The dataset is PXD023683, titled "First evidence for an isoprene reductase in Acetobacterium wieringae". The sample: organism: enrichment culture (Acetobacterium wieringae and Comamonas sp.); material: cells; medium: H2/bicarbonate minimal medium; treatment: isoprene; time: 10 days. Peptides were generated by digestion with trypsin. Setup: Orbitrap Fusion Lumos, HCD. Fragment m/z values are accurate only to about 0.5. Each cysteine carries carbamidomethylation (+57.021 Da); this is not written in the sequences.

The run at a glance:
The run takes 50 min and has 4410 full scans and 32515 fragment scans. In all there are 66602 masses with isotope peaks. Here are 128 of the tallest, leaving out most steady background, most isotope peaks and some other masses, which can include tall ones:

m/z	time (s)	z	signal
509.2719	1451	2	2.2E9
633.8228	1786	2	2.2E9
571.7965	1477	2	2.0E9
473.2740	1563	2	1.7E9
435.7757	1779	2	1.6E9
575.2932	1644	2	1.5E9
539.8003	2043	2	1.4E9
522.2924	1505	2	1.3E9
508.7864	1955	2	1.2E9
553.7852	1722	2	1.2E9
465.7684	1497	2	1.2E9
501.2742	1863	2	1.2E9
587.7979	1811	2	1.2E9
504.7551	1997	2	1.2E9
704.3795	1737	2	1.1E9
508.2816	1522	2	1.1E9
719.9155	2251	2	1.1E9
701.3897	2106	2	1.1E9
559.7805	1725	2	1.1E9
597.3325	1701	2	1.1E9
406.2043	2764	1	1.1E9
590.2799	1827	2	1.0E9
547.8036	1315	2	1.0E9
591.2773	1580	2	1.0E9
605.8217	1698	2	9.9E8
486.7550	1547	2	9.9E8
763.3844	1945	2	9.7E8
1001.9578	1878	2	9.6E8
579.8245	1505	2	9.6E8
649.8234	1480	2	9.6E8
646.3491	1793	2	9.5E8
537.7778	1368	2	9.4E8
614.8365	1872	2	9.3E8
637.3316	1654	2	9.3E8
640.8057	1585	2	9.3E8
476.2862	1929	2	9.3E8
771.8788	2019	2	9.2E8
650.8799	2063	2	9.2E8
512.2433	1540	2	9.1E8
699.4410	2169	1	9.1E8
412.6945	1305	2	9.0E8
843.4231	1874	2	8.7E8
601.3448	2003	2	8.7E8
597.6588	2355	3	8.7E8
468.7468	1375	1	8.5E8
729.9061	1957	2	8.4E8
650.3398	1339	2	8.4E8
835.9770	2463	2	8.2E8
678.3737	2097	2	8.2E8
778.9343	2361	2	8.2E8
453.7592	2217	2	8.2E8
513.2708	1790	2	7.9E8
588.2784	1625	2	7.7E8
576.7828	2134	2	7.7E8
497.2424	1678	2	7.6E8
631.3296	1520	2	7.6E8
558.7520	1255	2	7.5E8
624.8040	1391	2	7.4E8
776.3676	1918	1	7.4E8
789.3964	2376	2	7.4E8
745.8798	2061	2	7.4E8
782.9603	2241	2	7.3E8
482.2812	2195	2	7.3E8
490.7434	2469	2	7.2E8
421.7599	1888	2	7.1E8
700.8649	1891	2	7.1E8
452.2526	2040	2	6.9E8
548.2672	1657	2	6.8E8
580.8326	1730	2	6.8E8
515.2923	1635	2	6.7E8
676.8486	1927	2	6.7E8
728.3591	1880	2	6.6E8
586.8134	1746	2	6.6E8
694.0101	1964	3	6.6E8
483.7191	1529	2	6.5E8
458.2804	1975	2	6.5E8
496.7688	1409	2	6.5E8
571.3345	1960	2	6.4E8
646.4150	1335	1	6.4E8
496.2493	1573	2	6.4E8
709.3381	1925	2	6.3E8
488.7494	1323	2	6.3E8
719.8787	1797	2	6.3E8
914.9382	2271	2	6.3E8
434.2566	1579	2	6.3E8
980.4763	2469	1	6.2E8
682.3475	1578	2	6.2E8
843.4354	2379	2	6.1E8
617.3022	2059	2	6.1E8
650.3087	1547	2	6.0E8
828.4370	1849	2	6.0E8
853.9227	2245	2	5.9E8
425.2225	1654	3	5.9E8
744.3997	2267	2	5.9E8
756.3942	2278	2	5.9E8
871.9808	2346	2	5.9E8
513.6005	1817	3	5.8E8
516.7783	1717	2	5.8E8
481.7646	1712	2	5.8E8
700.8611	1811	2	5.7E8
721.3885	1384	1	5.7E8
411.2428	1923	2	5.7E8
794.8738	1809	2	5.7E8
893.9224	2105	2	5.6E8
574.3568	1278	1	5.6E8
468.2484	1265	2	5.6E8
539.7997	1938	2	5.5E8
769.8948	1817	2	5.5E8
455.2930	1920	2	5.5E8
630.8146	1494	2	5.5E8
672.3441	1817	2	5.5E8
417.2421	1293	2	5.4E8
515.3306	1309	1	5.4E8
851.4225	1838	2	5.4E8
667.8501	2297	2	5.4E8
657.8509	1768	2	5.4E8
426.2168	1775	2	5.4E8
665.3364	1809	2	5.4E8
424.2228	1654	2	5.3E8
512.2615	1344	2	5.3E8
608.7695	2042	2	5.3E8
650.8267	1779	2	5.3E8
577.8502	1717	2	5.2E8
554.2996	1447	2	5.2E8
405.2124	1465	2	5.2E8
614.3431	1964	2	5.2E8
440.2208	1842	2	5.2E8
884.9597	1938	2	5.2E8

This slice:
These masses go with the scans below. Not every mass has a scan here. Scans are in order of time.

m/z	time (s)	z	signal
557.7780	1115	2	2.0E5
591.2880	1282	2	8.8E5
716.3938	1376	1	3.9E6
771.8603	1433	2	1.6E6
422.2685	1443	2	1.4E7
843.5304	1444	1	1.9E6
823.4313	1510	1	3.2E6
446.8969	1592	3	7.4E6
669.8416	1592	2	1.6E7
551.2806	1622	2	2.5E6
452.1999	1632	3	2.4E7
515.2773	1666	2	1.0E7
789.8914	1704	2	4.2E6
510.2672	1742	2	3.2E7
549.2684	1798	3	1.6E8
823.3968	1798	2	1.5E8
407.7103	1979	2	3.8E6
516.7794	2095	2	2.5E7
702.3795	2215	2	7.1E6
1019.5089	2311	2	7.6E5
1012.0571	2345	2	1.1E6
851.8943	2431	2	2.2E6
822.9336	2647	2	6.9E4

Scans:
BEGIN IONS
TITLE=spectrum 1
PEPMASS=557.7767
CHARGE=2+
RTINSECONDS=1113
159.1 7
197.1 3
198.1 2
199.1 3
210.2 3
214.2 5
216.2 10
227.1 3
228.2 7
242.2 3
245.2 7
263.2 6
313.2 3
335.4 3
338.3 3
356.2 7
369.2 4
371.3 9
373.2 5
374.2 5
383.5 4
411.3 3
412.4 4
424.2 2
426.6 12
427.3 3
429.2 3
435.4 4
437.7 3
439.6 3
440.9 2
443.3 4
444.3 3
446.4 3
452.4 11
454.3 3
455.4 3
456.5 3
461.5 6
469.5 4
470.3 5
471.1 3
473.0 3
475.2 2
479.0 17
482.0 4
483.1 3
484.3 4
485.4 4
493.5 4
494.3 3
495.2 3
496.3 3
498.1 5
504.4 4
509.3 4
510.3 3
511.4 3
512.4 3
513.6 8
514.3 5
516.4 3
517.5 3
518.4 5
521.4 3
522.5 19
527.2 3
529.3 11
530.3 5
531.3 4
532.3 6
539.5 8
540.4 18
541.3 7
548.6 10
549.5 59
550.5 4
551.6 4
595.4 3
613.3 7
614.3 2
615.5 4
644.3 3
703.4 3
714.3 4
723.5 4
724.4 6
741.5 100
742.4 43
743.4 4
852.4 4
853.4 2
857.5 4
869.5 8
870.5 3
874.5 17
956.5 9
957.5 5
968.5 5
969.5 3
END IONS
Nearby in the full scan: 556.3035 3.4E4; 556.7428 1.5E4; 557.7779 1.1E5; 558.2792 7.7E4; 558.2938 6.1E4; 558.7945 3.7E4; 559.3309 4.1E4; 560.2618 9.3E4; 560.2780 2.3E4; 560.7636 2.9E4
Call: ASSQPDRPEK
Assignment confidence: almost certain, 99%
Fragment assignments: b2 at 159.1 | b3-H2O at 228.2 | y6++ at 371.3 | y3 at 373.2 | b4 at 374.2 | y8++ at 479.0 | y9++ at 522.5 | y4 at 529.3 | y4 isotope at 530.3 | precursor-H2O++ at 548.6 | y5 at 644.3 | y6 at 741.5 | y7 at 869.5 | y7 isotope at 870.5 | y8 at 956.5 | y8 isotope at 957.5 | b9 at 968.5 | b9 isotope at 969.5

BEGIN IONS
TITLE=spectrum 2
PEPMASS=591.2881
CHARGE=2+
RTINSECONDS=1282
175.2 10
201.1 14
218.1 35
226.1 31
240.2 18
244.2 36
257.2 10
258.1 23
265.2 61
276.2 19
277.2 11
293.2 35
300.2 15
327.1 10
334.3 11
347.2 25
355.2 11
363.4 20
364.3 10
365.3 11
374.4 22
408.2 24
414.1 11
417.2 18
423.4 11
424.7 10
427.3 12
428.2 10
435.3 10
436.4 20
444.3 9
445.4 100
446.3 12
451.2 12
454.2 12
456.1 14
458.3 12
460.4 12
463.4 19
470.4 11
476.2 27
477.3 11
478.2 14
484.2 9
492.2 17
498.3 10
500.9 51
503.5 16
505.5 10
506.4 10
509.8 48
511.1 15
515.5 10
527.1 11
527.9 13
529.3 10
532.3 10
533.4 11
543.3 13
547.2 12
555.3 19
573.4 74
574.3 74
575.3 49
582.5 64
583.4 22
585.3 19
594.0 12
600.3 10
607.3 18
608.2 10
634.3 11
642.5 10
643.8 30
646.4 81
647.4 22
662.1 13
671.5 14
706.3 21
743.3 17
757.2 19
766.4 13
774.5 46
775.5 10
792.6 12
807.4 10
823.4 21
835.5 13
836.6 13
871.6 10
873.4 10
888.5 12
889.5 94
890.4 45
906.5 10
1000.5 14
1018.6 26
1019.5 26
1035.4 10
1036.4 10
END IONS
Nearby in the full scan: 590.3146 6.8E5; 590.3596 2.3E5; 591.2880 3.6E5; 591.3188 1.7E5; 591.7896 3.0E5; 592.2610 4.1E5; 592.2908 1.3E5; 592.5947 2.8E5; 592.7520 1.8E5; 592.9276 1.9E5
Call: YEDKAVEAEK
Assignment confidence: almost certain, 99%
Fragment assignments: a2 at 265.2 | y2 at 276.2 | b2 at 293.2 | y3 at 347.2 | b3 at 408.2 | y8++ at 445.4 | y4 at 476.2 | y4 isotope at 477.3 | y9++ at 509.8 | y5 at 575.3 | precursor-H2O++ at 582.5 | b5 at 607.3 | y6 at 646.4 | y6 isotope at 647.4 | b6 at 706.3 | y7 at 774.5 | y7 isotope at 775.5 | b7 at 835.5 | b8-H2O at 888.5 | y8 at 889.5 | y8 isotope at 890.4 | b8 at 906.5 | y9 at 1018.6

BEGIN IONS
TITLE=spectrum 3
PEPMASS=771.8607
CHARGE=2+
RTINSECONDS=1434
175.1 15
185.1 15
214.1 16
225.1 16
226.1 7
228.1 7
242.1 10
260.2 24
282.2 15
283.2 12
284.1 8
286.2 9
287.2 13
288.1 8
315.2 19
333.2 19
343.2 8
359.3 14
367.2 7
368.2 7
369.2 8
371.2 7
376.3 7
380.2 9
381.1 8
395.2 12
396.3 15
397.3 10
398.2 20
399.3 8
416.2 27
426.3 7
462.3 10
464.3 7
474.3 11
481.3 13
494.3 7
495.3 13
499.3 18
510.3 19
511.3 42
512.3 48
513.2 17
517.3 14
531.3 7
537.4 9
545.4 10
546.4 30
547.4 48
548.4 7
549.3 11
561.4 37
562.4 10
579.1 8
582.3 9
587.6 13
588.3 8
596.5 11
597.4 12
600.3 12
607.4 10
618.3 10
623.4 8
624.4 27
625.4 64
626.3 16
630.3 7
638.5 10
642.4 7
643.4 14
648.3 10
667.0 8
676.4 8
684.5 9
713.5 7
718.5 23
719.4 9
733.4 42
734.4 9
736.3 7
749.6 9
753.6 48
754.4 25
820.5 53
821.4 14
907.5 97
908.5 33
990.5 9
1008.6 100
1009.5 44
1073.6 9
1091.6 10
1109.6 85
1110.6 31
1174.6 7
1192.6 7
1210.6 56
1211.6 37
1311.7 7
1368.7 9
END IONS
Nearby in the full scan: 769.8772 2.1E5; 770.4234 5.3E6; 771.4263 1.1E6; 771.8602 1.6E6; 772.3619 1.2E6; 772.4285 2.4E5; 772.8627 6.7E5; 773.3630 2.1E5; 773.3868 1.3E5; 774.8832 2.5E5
Call: SSGTTTTSSGDSDVIK
Assignment confidence: almost certain, 99%
Fragment assignments: b2 at 175.1 | b3-H2O at 214.1 | y2 at 260.2 | b4-H2O at 315.2 | b4 at 333.2 | y3 at 359.3 | b5-H2O at 416.2 | y4 at 474.3 | b6-H2O at 517.3 | y5 at 561.4 | y5 isotope at 562.4 | b7-H2O at 618.3 | y6 at 676.4 | y7 at 733.4 | y7 isotope at 734.4 | y8 at 820.5 | y8 isotope at 821.4 | y9 at 907.5 | y9 isotope at 908.5 | y10-H2O at 990.5 | y10 at 1008.6 | y10 isotope at 1009.5 | y11 at 1109.6 | y11 isotope at 1110.6 | y12-H2O at 1192.6 | y12 at 1210.6 | y12 isotope at 1211.6 | y13 at 1311.7 | y14 at 1368.7

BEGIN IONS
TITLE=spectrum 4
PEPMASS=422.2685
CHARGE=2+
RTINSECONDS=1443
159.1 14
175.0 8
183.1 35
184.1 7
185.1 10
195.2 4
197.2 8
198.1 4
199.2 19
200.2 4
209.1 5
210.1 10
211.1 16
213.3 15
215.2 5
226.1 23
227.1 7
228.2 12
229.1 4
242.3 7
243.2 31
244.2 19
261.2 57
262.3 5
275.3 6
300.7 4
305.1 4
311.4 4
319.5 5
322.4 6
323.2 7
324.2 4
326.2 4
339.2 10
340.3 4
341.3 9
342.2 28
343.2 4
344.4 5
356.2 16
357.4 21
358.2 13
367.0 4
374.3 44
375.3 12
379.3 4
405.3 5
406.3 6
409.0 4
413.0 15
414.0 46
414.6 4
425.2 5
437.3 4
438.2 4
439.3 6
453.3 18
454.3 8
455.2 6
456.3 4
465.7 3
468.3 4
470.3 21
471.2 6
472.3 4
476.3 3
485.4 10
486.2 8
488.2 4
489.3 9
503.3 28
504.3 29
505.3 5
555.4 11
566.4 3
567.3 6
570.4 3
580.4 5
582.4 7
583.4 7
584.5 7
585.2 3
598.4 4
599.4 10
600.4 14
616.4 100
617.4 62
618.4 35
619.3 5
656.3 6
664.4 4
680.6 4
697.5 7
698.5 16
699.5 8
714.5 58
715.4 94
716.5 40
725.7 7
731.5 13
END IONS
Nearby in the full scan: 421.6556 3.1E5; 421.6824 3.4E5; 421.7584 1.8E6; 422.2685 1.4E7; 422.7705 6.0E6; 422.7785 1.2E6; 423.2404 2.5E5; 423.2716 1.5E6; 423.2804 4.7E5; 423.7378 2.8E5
Call: KVLEINK
Assignment confidence: highly likely, 95%
Fragment assignments: b2-NH3 at 211.1 | b2 at 228.2 | y2-H2O at 243.2 | y2 at 261.2 | b3-H2O at 323.2 | b3 at 341.3 | y3-H2O at 356.2 | y3 at 374.3 | y3 isotope at 375.3 | b4-NH3 at 453.3 | b4 at 470.3 | b4 isotope at 471.2 | y4 at 503.3 | a5 at 555.4 | b5-NH3 at 566.4 | y5-H2O at 598.4 | y5-NH3 at 599.4 | y5 at 616.4 | y6-NH3 at 698.5 | y6-NH3 isotope at 699.5 | y6 at 715.4 | y6 isotope at 716.5

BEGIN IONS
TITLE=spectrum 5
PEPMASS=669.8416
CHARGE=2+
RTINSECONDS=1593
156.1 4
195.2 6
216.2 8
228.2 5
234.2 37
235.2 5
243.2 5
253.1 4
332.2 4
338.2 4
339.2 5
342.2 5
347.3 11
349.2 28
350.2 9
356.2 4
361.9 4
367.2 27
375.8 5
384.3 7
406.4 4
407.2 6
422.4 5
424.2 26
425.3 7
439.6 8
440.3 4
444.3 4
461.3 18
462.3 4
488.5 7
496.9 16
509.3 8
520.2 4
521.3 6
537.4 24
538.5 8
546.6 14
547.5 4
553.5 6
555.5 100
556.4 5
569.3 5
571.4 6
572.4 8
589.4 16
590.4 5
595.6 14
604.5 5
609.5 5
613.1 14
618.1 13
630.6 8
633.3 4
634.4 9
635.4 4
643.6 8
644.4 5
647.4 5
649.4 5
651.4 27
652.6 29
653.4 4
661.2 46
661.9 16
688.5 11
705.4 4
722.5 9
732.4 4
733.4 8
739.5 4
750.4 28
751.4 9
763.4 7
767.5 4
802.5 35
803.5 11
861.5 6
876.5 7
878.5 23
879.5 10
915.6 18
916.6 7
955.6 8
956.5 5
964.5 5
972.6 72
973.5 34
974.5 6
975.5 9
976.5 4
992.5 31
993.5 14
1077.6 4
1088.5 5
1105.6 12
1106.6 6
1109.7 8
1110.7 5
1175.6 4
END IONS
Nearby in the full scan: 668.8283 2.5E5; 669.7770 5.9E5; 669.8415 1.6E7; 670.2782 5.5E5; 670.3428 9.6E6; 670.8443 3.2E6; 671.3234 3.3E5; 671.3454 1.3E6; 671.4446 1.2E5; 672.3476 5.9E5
Call: NDHGINVQNLSK
Assignment confidence: almost certain, 99%
Fragment assignments: y2-H2O at 216.2 | y2 at 234.2 | a3 at 339.2 | y3 at 347.3 | b3-H2O at 349.2 | b3 at 367.2 | b4-NH3 at 407.2 | b4 at 424.2 | b4 isotope at 425.3 | y4-NH3 at 444.3 | y4 at 461.3 | y4 isotope at 462.3 | b9++ at 496.9 | a5 at 509.3 | b5-NH3 at 520.2 | b5 at 537.4 | b5 isotope at 538.5 | y10++ at 555.5 | y5-H2O at 571.4 | y5-NH3 at 572.4 | y5 at 589.4 | y5 isotope at 590.4 | y11++ at 613.1 | b6-H2O at 633.3 | b6-NH3 at 634.4 | b6-NH3 isotope at 635.4 | b6 at 651.4 | precursor-H2O++ at 661.2 | y6 at 688.5 | a7 at 722.5 | b7-H2O at 732.4 | b7-NH3 at 733.4 | b7 at 750.4 | b7 isotope at 751.4 | y7 at 802.5 | y7 isotope at 803.5 | b8-NH3 at 861.5 | b8 at 878.5 | b8 isotope at 879.5 | y8 at 915.6 | y8 isotope at 916.6 | y9-NH3 at 955.6 | y9-NH3 isotope at 956.5 | a9 at 964.5 | y9 at 972.6 | y9 isotope at 973.5 | b9-NH3 at 975.5 | b9-NH3 isotope at 976.5 | b9 at 992.5 | b9 isotope at 993.5 | a10 at 1077.6 | b10-NH3 at 1088.5 | b10 at 1105.6 | b10 isotope at 1106.6 | y10 at 1109.7 | y10 isotope at 1110.7 | b11-NH3 at 1175.6

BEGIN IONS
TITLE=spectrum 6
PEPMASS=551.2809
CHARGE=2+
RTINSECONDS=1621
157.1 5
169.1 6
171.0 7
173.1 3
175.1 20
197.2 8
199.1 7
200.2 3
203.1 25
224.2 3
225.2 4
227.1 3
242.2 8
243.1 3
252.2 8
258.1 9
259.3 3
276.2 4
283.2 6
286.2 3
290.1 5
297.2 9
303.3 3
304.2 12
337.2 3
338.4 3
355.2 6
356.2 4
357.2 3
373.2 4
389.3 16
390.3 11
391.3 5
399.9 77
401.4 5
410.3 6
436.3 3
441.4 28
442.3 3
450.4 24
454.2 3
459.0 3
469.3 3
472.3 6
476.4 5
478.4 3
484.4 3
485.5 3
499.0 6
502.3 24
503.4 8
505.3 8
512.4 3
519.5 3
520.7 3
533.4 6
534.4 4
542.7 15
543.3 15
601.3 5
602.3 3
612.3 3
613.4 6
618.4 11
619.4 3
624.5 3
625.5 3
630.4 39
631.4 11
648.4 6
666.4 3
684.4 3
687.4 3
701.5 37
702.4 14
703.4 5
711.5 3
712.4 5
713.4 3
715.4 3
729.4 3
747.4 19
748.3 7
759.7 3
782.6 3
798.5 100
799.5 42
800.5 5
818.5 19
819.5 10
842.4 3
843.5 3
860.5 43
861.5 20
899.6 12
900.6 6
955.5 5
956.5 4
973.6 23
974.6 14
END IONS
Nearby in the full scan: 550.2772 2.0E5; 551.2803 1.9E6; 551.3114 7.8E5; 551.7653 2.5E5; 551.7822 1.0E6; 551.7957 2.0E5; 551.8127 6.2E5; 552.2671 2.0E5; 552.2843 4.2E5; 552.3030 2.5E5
Call: SDTPAQIVDR
Assignment confidence: almost certain, 99%
Fragment assignments: a2 or y1 at 175.1 | b2 at 203.1 | a3 at 276.2 | b3-H2O at 286.2 | y2 at 290.1 | b3 at 304.2 | a4 at 373.2 | y3 at 389.3 | y7++ at 399.9 | y8-H2O++ at 441.4 | y8++ at 450.4 | b5-H2O at 454.2 | b5 at 472.3 | y4-H2O at 484.4 | y4 at 502.3 | y4 isotope at 503.4 | y5-NH3 at 613.4 | y5 at 630.4 | y5 isotope at 631.4 | y6-NH3 at 684.4 | y6 at 701.5 | y6 isotope at 702.4 | y7 at 798.5 | y7 isotope at 799.5 | y8 at 899.6 | y8 isotope at 900.6

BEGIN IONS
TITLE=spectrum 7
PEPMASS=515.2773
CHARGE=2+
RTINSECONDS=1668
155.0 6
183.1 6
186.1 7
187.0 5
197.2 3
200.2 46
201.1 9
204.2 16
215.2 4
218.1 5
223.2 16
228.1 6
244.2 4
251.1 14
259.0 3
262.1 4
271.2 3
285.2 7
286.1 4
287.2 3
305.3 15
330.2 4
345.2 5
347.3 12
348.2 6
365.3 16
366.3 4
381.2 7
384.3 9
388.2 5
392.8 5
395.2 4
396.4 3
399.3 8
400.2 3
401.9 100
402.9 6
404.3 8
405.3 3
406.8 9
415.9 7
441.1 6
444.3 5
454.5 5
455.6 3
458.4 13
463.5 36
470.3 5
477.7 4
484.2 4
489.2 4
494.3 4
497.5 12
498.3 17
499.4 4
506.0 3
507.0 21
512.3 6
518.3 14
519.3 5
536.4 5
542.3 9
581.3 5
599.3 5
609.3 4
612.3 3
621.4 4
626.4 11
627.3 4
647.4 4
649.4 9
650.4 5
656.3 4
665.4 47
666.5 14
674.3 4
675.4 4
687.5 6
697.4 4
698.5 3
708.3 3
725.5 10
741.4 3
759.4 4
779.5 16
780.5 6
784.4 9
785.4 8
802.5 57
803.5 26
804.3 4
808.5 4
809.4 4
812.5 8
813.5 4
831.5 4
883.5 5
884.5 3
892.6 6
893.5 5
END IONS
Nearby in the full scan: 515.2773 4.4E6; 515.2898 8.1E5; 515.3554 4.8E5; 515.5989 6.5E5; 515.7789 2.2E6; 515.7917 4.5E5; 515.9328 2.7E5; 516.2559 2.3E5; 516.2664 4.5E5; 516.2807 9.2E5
Call: NIHFNVTGK
Assignment confidence: almost certain, 99%
Fragment assignments: a2 at 200.2 | y2 at 204.2 | b2 at 228.1 | y3 at 305.3 | b3-H2O at 347.3 | b3 at 365.3 | b3 isotope at 366.3 | y7++ at 401.9 | y4 at 404.3 | y8++ at 458.4 | b4 at 512.3 | y5 at 518.3 | y5 isotope at 519.3 | b5-NH3 at 609.3 | b5 at 626.4 | b5 isotope at 627.3 | y6 at 665.4 | y6 isotope at 666.5 | b6 at 725.5 | y7-H2O at 784.4 | y7 at 802.5 | y7 isotope at 803.5 | b7-H2O at 808.5 | b8 at 883.5

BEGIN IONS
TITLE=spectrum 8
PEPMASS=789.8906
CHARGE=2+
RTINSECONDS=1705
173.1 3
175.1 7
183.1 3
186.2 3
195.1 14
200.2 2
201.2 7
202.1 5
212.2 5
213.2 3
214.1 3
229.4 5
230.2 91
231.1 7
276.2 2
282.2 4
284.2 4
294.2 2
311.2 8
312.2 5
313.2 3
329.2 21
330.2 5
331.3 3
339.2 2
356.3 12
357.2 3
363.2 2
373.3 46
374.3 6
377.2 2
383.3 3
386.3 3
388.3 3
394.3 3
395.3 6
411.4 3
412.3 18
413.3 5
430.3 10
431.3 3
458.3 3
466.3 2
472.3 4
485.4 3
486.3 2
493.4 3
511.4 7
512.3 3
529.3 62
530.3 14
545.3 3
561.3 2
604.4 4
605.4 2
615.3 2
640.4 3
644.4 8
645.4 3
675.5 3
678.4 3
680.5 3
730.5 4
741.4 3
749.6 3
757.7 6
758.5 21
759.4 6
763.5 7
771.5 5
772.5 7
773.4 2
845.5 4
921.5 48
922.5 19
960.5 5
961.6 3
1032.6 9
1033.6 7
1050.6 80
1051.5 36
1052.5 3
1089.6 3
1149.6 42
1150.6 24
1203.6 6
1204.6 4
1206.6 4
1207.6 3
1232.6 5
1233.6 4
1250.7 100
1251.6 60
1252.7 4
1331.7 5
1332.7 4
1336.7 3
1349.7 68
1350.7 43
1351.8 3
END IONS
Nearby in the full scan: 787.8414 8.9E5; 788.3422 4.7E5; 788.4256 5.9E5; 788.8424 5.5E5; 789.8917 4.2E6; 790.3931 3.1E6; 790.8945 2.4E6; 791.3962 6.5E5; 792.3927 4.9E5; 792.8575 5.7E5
Call: TQVTVEYNDGVPTR
Assignment confidence: almost certain, 99%
Fragment assignments: y1 at 175.1 | b2-H2O at 212.2 | b2 at 230.2 | y2 at 276.2 | b3-H2O at 311.2 | b3 at 329.2 | y3-NH3 at 356.3 | y3-NH3 isotope at 357.2 | y3 at 373.3 | y3 isotope at 374.3 | b4-H2O at 412.3 | b4 at 430.3 | b4 isotope at 431.3 | y4 at 472.3 | y5 or b5 at 529.3 | b6-H2O at 640.4 | y6 at 644.4 | y6 isotope at 645.4 | y7-NH3 at 741.4 | y7 at 758.5 | y7 isotope at 759.4 | y8 at 921.5 | y8 isotope at 922.5 | b9-H2O or y9-H2O at 1032.6 | y9 at 1050.6 | y9 isotope at 1051.5 | b10-H2O at 1089.6 | y10 at 1149.6 | y10 isotope at 1150.6 | b11 at 1206.6 | b11 isotope at 1207.6 | y11-H2O at 1232.6 | y11 at 1250.7 | y11 isotope at 1251.6 | y12-H2O at 1331.7 | y12 at 1349.7 | y12 isotope at 1350.7

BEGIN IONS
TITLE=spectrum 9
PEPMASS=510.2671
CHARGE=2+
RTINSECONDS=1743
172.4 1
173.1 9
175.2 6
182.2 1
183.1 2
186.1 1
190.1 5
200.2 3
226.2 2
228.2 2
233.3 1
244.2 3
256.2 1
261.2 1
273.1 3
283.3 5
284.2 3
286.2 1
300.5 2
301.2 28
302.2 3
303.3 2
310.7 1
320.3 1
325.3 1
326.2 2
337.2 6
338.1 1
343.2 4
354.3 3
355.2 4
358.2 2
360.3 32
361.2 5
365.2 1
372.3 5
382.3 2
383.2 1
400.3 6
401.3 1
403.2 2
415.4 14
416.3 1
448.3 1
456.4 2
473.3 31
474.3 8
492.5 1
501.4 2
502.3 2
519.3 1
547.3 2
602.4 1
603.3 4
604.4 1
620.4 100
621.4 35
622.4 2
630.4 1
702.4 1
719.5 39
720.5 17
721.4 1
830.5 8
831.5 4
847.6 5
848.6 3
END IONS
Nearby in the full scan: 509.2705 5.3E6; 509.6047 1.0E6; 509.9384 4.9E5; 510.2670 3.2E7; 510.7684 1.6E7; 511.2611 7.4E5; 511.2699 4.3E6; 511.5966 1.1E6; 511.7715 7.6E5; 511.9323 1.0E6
Call: GDQVFLGQR
Assignment confidence: almost certain, 99%
Fragment assignments: b2 at 173.1 | y1 at 175.2 | a3 at 273.1 | b3-H2O at 283.3 | b3 at 301.2 | y2 at 303.3 | y3-NH3 at 343.2 | y3 at 360.3 | y3 isotope at 361.2 | a4 at 372.3 | b4 at 400.3 | b4 isotope at 401.3 | y7-H2O++ at 415.4 | y4-NH3 at 456.4 | y4 at 473.3 | y4 isotope at 474.3 | y5-NH3 at 603.3 | y5-NH3 isotope at 604.4 | y5 at 620.4 | y5 isotope at 621.4 | y6 at 719.5 | y6 isotope at 720.5 | y7-NH3 at 830.5 | y7-NH3 isotope at 831.5 | y7 at 847.6 | y7 isotope at 848.6

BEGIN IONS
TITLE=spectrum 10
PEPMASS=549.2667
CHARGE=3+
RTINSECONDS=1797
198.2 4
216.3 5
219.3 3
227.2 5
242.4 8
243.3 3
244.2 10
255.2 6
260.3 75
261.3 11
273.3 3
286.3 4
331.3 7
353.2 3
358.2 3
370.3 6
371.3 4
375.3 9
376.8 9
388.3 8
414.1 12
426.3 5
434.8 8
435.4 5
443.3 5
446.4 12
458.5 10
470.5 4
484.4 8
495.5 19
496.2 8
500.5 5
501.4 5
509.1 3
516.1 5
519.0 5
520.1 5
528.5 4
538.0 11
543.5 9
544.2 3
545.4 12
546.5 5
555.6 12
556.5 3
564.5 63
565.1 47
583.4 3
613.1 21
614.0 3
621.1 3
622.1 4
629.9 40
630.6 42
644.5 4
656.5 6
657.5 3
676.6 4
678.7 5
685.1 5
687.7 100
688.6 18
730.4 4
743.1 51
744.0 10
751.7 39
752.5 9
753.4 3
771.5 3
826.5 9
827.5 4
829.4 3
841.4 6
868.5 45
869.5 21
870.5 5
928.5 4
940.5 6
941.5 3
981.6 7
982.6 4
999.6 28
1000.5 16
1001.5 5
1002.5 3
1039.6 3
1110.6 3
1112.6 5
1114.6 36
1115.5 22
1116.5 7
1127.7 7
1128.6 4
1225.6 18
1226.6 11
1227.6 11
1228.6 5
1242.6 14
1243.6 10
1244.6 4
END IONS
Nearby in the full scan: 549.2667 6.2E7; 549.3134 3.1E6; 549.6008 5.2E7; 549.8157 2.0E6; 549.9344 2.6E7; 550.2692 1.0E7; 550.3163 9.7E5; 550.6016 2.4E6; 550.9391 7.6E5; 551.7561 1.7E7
Call: GSQDMPDRDVVADLK
Assignment confidence: almost certain, 99%
Fragment assignments: b3-H2O at 255.2 | y2 at 260.3 | b4-H2O at 370.3 | y3 at 375.3 | y10+++ at 376.8 | b4 at 388.3 | y4 at 446.4 | y8++ at 458.5 | y9++ at 516.1 | precursor-H2O+++ at 543.5 | y5 at 545.4 | y5 isotope at 546.5 | y10-H2O++ at 555.6 | y10++ at 564.5 | y11++ at 629.9 | y6 at 644.5 | y12++ at 687.7 | y13++ at 751.7 | y10 at 1127.7 | y10 isotope at 1128.6

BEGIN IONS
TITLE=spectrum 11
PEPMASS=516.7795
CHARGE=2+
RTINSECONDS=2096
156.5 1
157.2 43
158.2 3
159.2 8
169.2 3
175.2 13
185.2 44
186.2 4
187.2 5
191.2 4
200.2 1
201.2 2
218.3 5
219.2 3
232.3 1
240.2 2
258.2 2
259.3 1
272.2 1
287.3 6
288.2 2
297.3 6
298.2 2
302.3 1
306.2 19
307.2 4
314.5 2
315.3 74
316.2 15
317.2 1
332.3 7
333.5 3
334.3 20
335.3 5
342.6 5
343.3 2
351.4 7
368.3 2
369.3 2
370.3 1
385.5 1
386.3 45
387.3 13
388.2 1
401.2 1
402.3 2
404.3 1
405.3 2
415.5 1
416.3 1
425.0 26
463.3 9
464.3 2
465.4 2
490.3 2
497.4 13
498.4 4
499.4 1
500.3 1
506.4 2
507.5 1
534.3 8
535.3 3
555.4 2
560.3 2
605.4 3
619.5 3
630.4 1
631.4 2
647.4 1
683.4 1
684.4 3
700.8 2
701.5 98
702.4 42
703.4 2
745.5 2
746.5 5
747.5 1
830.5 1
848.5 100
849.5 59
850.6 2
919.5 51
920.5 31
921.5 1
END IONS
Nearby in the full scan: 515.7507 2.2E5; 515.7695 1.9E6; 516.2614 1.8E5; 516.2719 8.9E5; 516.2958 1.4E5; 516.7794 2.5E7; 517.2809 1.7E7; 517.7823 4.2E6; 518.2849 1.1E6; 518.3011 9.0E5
Call: LAFWEAPAK
Assignment confidence: almost certain, 99%
Fragment assignments: a2 at 157.2 | imm(W) at 159.2 | b2 at 185.2 | y2 at 218.3 | y3-H2O at 297.3 | y3 at 315.3 | b3 at 332.3 | y4-H2O at 368.3 | y4-NH3 at 369.3 | y4 at 386.3 | y4 isotope at 387.3 | y7++ at 425.0 | a4 at 490.3 | y5-H2O at 497.4 | y6-NH3 at 684.4 | y6 at 701.5 | y6 isotope at 702.4 | y7 at 848.5 | y7 isotope at 849.5 | y8 at 919.5 | y8 isotope at 920.5

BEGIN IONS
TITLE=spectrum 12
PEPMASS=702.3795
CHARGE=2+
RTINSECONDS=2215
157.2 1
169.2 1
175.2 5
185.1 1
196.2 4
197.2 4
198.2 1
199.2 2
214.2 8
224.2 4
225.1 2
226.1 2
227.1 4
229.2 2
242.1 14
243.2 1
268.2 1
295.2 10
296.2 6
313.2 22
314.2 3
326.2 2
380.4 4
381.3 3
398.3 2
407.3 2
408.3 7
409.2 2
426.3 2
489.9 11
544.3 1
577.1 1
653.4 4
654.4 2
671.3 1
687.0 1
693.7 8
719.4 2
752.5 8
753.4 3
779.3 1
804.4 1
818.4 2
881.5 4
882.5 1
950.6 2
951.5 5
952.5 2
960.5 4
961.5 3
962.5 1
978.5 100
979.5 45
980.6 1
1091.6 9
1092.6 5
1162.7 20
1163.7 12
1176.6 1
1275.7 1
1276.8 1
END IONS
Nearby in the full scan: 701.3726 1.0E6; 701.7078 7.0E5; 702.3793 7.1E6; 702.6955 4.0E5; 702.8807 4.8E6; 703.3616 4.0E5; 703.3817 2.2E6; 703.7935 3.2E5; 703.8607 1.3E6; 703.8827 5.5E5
Call: QLAIPEVYSLDR
Assignment confidence: almost certain, 99%
Fragment assignments: y1 at 175.2 | a2 at 214.2 | b2-H2O at 224.2 | b2 at 242.1 | b3-H2O at 295.2 | b3 at 313.2 | a4 at 398.3 | b4-H2O at 408.3 | b4 at 426.3 | y8++ at 489.9 | y5 at 653.4 | y5 isotope at 654.4 | y6 at 752.5 | y6 isotope at 753.4 | y7 at 881.5 | y7 isotope at 882.5 | y8-H2O at 960.5 | y8 at 978.5 | y8 isotope at 979.5 | y9 at 1091.6 | y9 isotope at 1092.6 | y10 at 1162.7 | y10 isotope at 1163.7

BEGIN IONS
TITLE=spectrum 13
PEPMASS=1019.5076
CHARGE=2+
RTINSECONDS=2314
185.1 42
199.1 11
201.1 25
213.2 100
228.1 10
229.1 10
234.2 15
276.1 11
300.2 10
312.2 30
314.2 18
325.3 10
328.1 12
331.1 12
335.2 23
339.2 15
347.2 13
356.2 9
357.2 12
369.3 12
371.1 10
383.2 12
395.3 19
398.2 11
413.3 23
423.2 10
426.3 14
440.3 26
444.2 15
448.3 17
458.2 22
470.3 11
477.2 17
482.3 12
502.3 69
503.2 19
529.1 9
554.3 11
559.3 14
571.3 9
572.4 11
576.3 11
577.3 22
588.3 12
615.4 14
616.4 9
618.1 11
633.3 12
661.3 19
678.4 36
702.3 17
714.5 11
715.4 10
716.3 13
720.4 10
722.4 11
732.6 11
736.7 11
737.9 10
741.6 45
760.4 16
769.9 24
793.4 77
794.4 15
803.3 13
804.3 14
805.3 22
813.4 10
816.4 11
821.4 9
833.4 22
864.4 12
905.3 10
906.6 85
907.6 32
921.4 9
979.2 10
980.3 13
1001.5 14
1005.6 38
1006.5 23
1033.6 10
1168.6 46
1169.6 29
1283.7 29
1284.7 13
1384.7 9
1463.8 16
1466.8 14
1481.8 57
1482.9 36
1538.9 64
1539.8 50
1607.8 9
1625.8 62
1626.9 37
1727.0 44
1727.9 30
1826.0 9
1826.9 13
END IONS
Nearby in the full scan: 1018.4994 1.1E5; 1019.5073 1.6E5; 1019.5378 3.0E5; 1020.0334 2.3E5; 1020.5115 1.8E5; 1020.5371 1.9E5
Call: N(+0.98)GGTLQFNSQLYVIPEEK
Assignment confidence: more likely than not, 80%
Fragment assignments: b3-NH3 at 213.2 | y2 at 276.1 | b4-NH3 at 314.2 | b4 at 331.1 | b5-H2O at 426.3 | b5 at 444.2 | y4 at 502.3 | y4 isotope at 503.2 | b6-H2O at 554.3 | b6 at 572.4 | y5 at 615.4 | b7-NH3 at 702.3 | y6 at 714.5 | a8 at 805.3 | b8-NH3 at 816.4 | b8 at 833.4 | y15++ at 905.3 | y12 at 1466.8

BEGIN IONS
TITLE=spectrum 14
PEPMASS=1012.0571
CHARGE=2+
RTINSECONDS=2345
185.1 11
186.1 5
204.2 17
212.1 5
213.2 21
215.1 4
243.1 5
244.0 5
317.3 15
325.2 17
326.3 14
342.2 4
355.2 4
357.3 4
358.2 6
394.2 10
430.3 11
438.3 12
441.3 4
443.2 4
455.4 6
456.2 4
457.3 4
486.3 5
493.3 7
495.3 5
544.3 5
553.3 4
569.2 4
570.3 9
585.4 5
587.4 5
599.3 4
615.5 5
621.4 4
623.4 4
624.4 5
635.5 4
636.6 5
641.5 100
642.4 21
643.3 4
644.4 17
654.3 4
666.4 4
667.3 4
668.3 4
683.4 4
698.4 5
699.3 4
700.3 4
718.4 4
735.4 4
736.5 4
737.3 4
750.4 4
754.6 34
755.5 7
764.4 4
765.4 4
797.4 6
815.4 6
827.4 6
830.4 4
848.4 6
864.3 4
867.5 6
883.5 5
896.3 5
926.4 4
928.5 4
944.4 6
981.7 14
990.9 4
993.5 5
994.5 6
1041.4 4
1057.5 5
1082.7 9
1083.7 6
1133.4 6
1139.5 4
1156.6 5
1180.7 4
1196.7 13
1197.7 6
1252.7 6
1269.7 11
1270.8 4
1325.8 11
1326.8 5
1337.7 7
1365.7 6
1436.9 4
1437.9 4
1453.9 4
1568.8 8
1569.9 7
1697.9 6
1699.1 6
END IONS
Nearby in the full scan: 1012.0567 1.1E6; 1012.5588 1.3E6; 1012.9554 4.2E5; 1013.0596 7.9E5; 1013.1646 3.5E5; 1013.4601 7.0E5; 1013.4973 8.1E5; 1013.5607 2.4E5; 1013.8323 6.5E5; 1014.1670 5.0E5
Call: LVIEDQENTNILPNLIGK
Assignment confidence: almost certain, 99%
Fragment assignments: a2 at 185.1 | y2 at 204.2 | b2 at 213.2 | y3 at 317.3 | b3 at 326.3 | y4 at 430.3 | b4-NH3 at 438.3 | b4 at 455.4 | y5 at 544.3 | b5 at 570.3 | y6-H2O at 623.4 | y6-NH3 at 624.4 | y6 at 641.5 | y6 isotope at 642.4 | b6 at 698.4 | y7-H2O at 736.5 | y7 at 754.6 | y7 isotope at 755.5 | b7 at 827.4 | y8 at 867.5 | y9 at 981.7 | y10 at 1082.7 | y10 isotope at 1083.7 | b10-NH3 at 1139.5 | b10 at 1156.6 | y11 at 1196.7 | y11 isotope at 1197.7 | b11-NH3 at 1252.7 | b11 at 1269.7 | b11 isotope at 1270.8 | y12 at 1325.8 | y12 isotope at 1326.8 | b12-NH3 at 1365.7 | y13 at 1453.9 | y14 at 1568.8 | y14 isotope at 1569.9 | y15 at 1697.9 | y15 isotope at 1699.1

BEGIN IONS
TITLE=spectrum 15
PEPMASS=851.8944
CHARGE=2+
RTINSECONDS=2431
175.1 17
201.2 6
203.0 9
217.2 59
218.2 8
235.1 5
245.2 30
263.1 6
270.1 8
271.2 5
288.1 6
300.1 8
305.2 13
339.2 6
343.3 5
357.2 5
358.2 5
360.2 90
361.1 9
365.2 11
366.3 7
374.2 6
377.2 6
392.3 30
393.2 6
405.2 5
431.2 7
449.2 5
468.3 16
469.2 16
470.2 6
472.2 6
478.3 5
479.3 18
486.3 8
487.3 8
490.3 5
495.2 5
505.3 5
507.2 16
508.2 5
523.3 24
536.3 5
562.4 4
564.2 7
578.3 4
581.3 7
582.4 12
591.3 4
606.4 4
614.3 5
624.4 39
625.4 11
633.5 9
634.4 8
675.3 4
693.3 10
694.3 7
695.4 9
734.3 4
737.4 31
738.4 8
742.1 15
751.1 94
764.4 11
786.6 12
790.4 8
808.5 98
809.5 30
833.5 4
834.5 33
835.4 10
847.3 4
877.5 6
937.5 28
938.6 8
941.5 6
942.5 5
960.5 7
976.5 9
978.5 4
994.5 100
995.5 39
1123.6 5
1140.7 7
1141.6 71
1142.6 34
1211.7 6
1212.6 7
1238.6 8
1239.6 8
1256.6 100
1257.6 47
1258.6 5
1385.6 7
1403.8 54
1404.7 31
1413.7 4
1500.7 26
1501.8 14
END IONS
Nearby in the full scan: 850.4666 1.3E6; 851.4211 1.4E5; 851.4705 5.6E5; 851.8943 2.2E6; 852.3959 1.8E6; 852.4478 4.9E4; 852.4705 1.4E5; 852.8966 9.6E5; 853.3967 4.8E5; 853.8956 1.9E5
Call: MAPFDFGEALTMSGTK
Assignment confidence: almost certain, 99%
Fragment assignments: a2 at 175.1 | b2 at 203.0 | y3-NH3 at 288.1 | b3 at 300.1 | y3 at 305.2 | y4-H2O at 374.2 | y4 at 392.3 | y4 isotope at 393.2 | y9++ at 469.2 | y5-H2O at 505.3 | y5 at 523.3 | b5 at 562.4 | y6-H2O at 606.4 | y6 at 624.4 | y6 isotope at 625.4 | y7 at 737.4 | y14-H2O++ at 742.1 | y14++ at 751.1 | y15++ at 786.6 | y8-H2O at 790.4 | y8 at 808.5 | y8 isotope at 809.5 | b8-H2O at 877.5 | y9 at 937.5 | y9 isotope at 938.6 | y10-H2O at 976.5 | y10 at 994.5 | y10 isotope at 995.5 | y11-H2O at 1123.6 | y11 at 1141.6 | y11 isotope at 1142.6 | y12-H2O at 1238.6 | y12 at 1256.6 | y12 isotope at 1257.6 | y13-H2O at 1385.6 | y13 at 1403.8 | y13 isotope at 1404.7 | y14 at 1500.7 | y14 isotope at 1501.8

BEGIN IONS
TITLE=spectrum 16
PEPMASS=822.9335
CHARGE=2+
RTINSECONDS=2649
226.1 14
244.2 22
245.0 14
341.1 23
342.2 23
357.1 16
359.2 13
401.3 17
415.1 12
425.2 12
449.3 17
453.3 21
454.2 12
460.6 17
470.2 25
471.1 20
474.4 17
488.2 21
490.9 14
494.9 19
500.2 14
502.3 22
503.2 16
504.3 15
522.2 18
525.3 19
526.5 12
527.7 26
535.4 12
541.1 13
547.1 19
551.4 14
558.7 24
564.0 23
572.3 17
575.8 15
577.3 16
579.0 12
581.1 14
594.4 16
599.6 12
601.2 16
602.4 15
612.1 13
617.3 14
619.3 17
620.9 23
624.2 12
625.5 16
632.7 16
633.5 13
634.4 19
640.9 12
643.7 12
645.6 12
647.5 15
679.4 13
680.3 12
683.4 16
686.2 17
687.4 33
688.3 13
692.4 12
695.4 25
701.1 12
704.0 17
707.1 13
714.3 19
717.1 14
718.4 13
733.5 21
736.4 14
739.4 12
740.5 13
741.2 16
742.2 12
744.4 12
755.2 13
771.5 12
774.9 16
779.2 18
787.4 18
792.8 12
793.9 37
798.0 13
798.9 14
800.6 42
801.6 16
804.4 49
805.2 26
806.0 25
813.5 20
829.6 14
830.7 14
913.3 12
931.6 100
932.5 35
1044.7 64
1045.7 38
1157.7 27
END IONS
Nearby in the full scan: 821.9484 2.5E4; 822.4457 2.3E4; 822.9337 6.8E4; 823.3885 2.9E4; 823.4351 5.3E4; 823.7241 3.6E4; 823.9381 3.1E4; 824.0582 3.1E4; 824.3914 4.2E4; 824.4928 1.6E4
Call: ENDELIMLANTIIR
Assignment confidence: almost certain, 99%
Fragment assignments: b2-H2O at 226.1 | b2 at 244.2 | b3-H2O at 341.1 | b3-NH3 at 342.2 | b3 at 359.2 | y3 at 401.3 | b4-H2O at 470.2 | b4 at 488.2 | y4 at 502.3 | b5 at 601.2 | y6 at 687.4 | y6 isotope at 688.3 | b6 at 714.3 | y7 at 800.6 | y7 isotope at 801.6 | y8 at 931.6 | y8 isotope at 932.5 | y9 at 1044.7 | y9 isotope at 1045.7 | y10 at 1157.7

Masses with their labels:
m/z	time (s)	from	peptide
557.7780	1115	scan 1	ASSQPDRPEK
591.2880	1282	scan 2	YEDKAVEAEK
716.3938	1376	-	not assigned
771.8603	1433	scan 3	SSGTTTTSSGDSDVIK
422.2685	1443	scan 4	KVLEINK
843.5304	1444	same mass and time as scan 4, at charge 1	KVLEINK
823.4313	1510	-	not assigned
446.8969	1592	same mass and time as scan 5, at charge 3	NDHGINVQNLSK
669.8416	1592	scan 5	NDHGINVQNLSK
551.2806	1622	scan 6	SDTPAQIVDR
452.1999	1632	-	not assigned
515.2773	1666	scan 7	NIHFNVTGK
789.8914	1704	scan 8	TQVTVEYNDGVPTR
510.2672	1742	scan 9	GDQVFLGQR
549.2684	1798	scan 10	GSQDMPDRDVVADLK
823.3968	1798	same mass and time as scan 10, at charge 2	GSQDMPDRDVVADLK
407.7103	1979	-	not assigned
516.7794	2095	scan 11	LAFWEAPAK
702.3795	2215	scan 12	QLAIPEVYSLDR
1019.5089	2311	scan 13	N(+0.98)GGTLQFNSQLYVIPEEK (uncertain)
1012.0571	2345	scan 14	LVIEDQENTNILPNLIGK
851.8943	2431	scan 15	MAPFDFGEALTMSGTK
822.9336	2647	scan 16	ENDELIMLANTIIR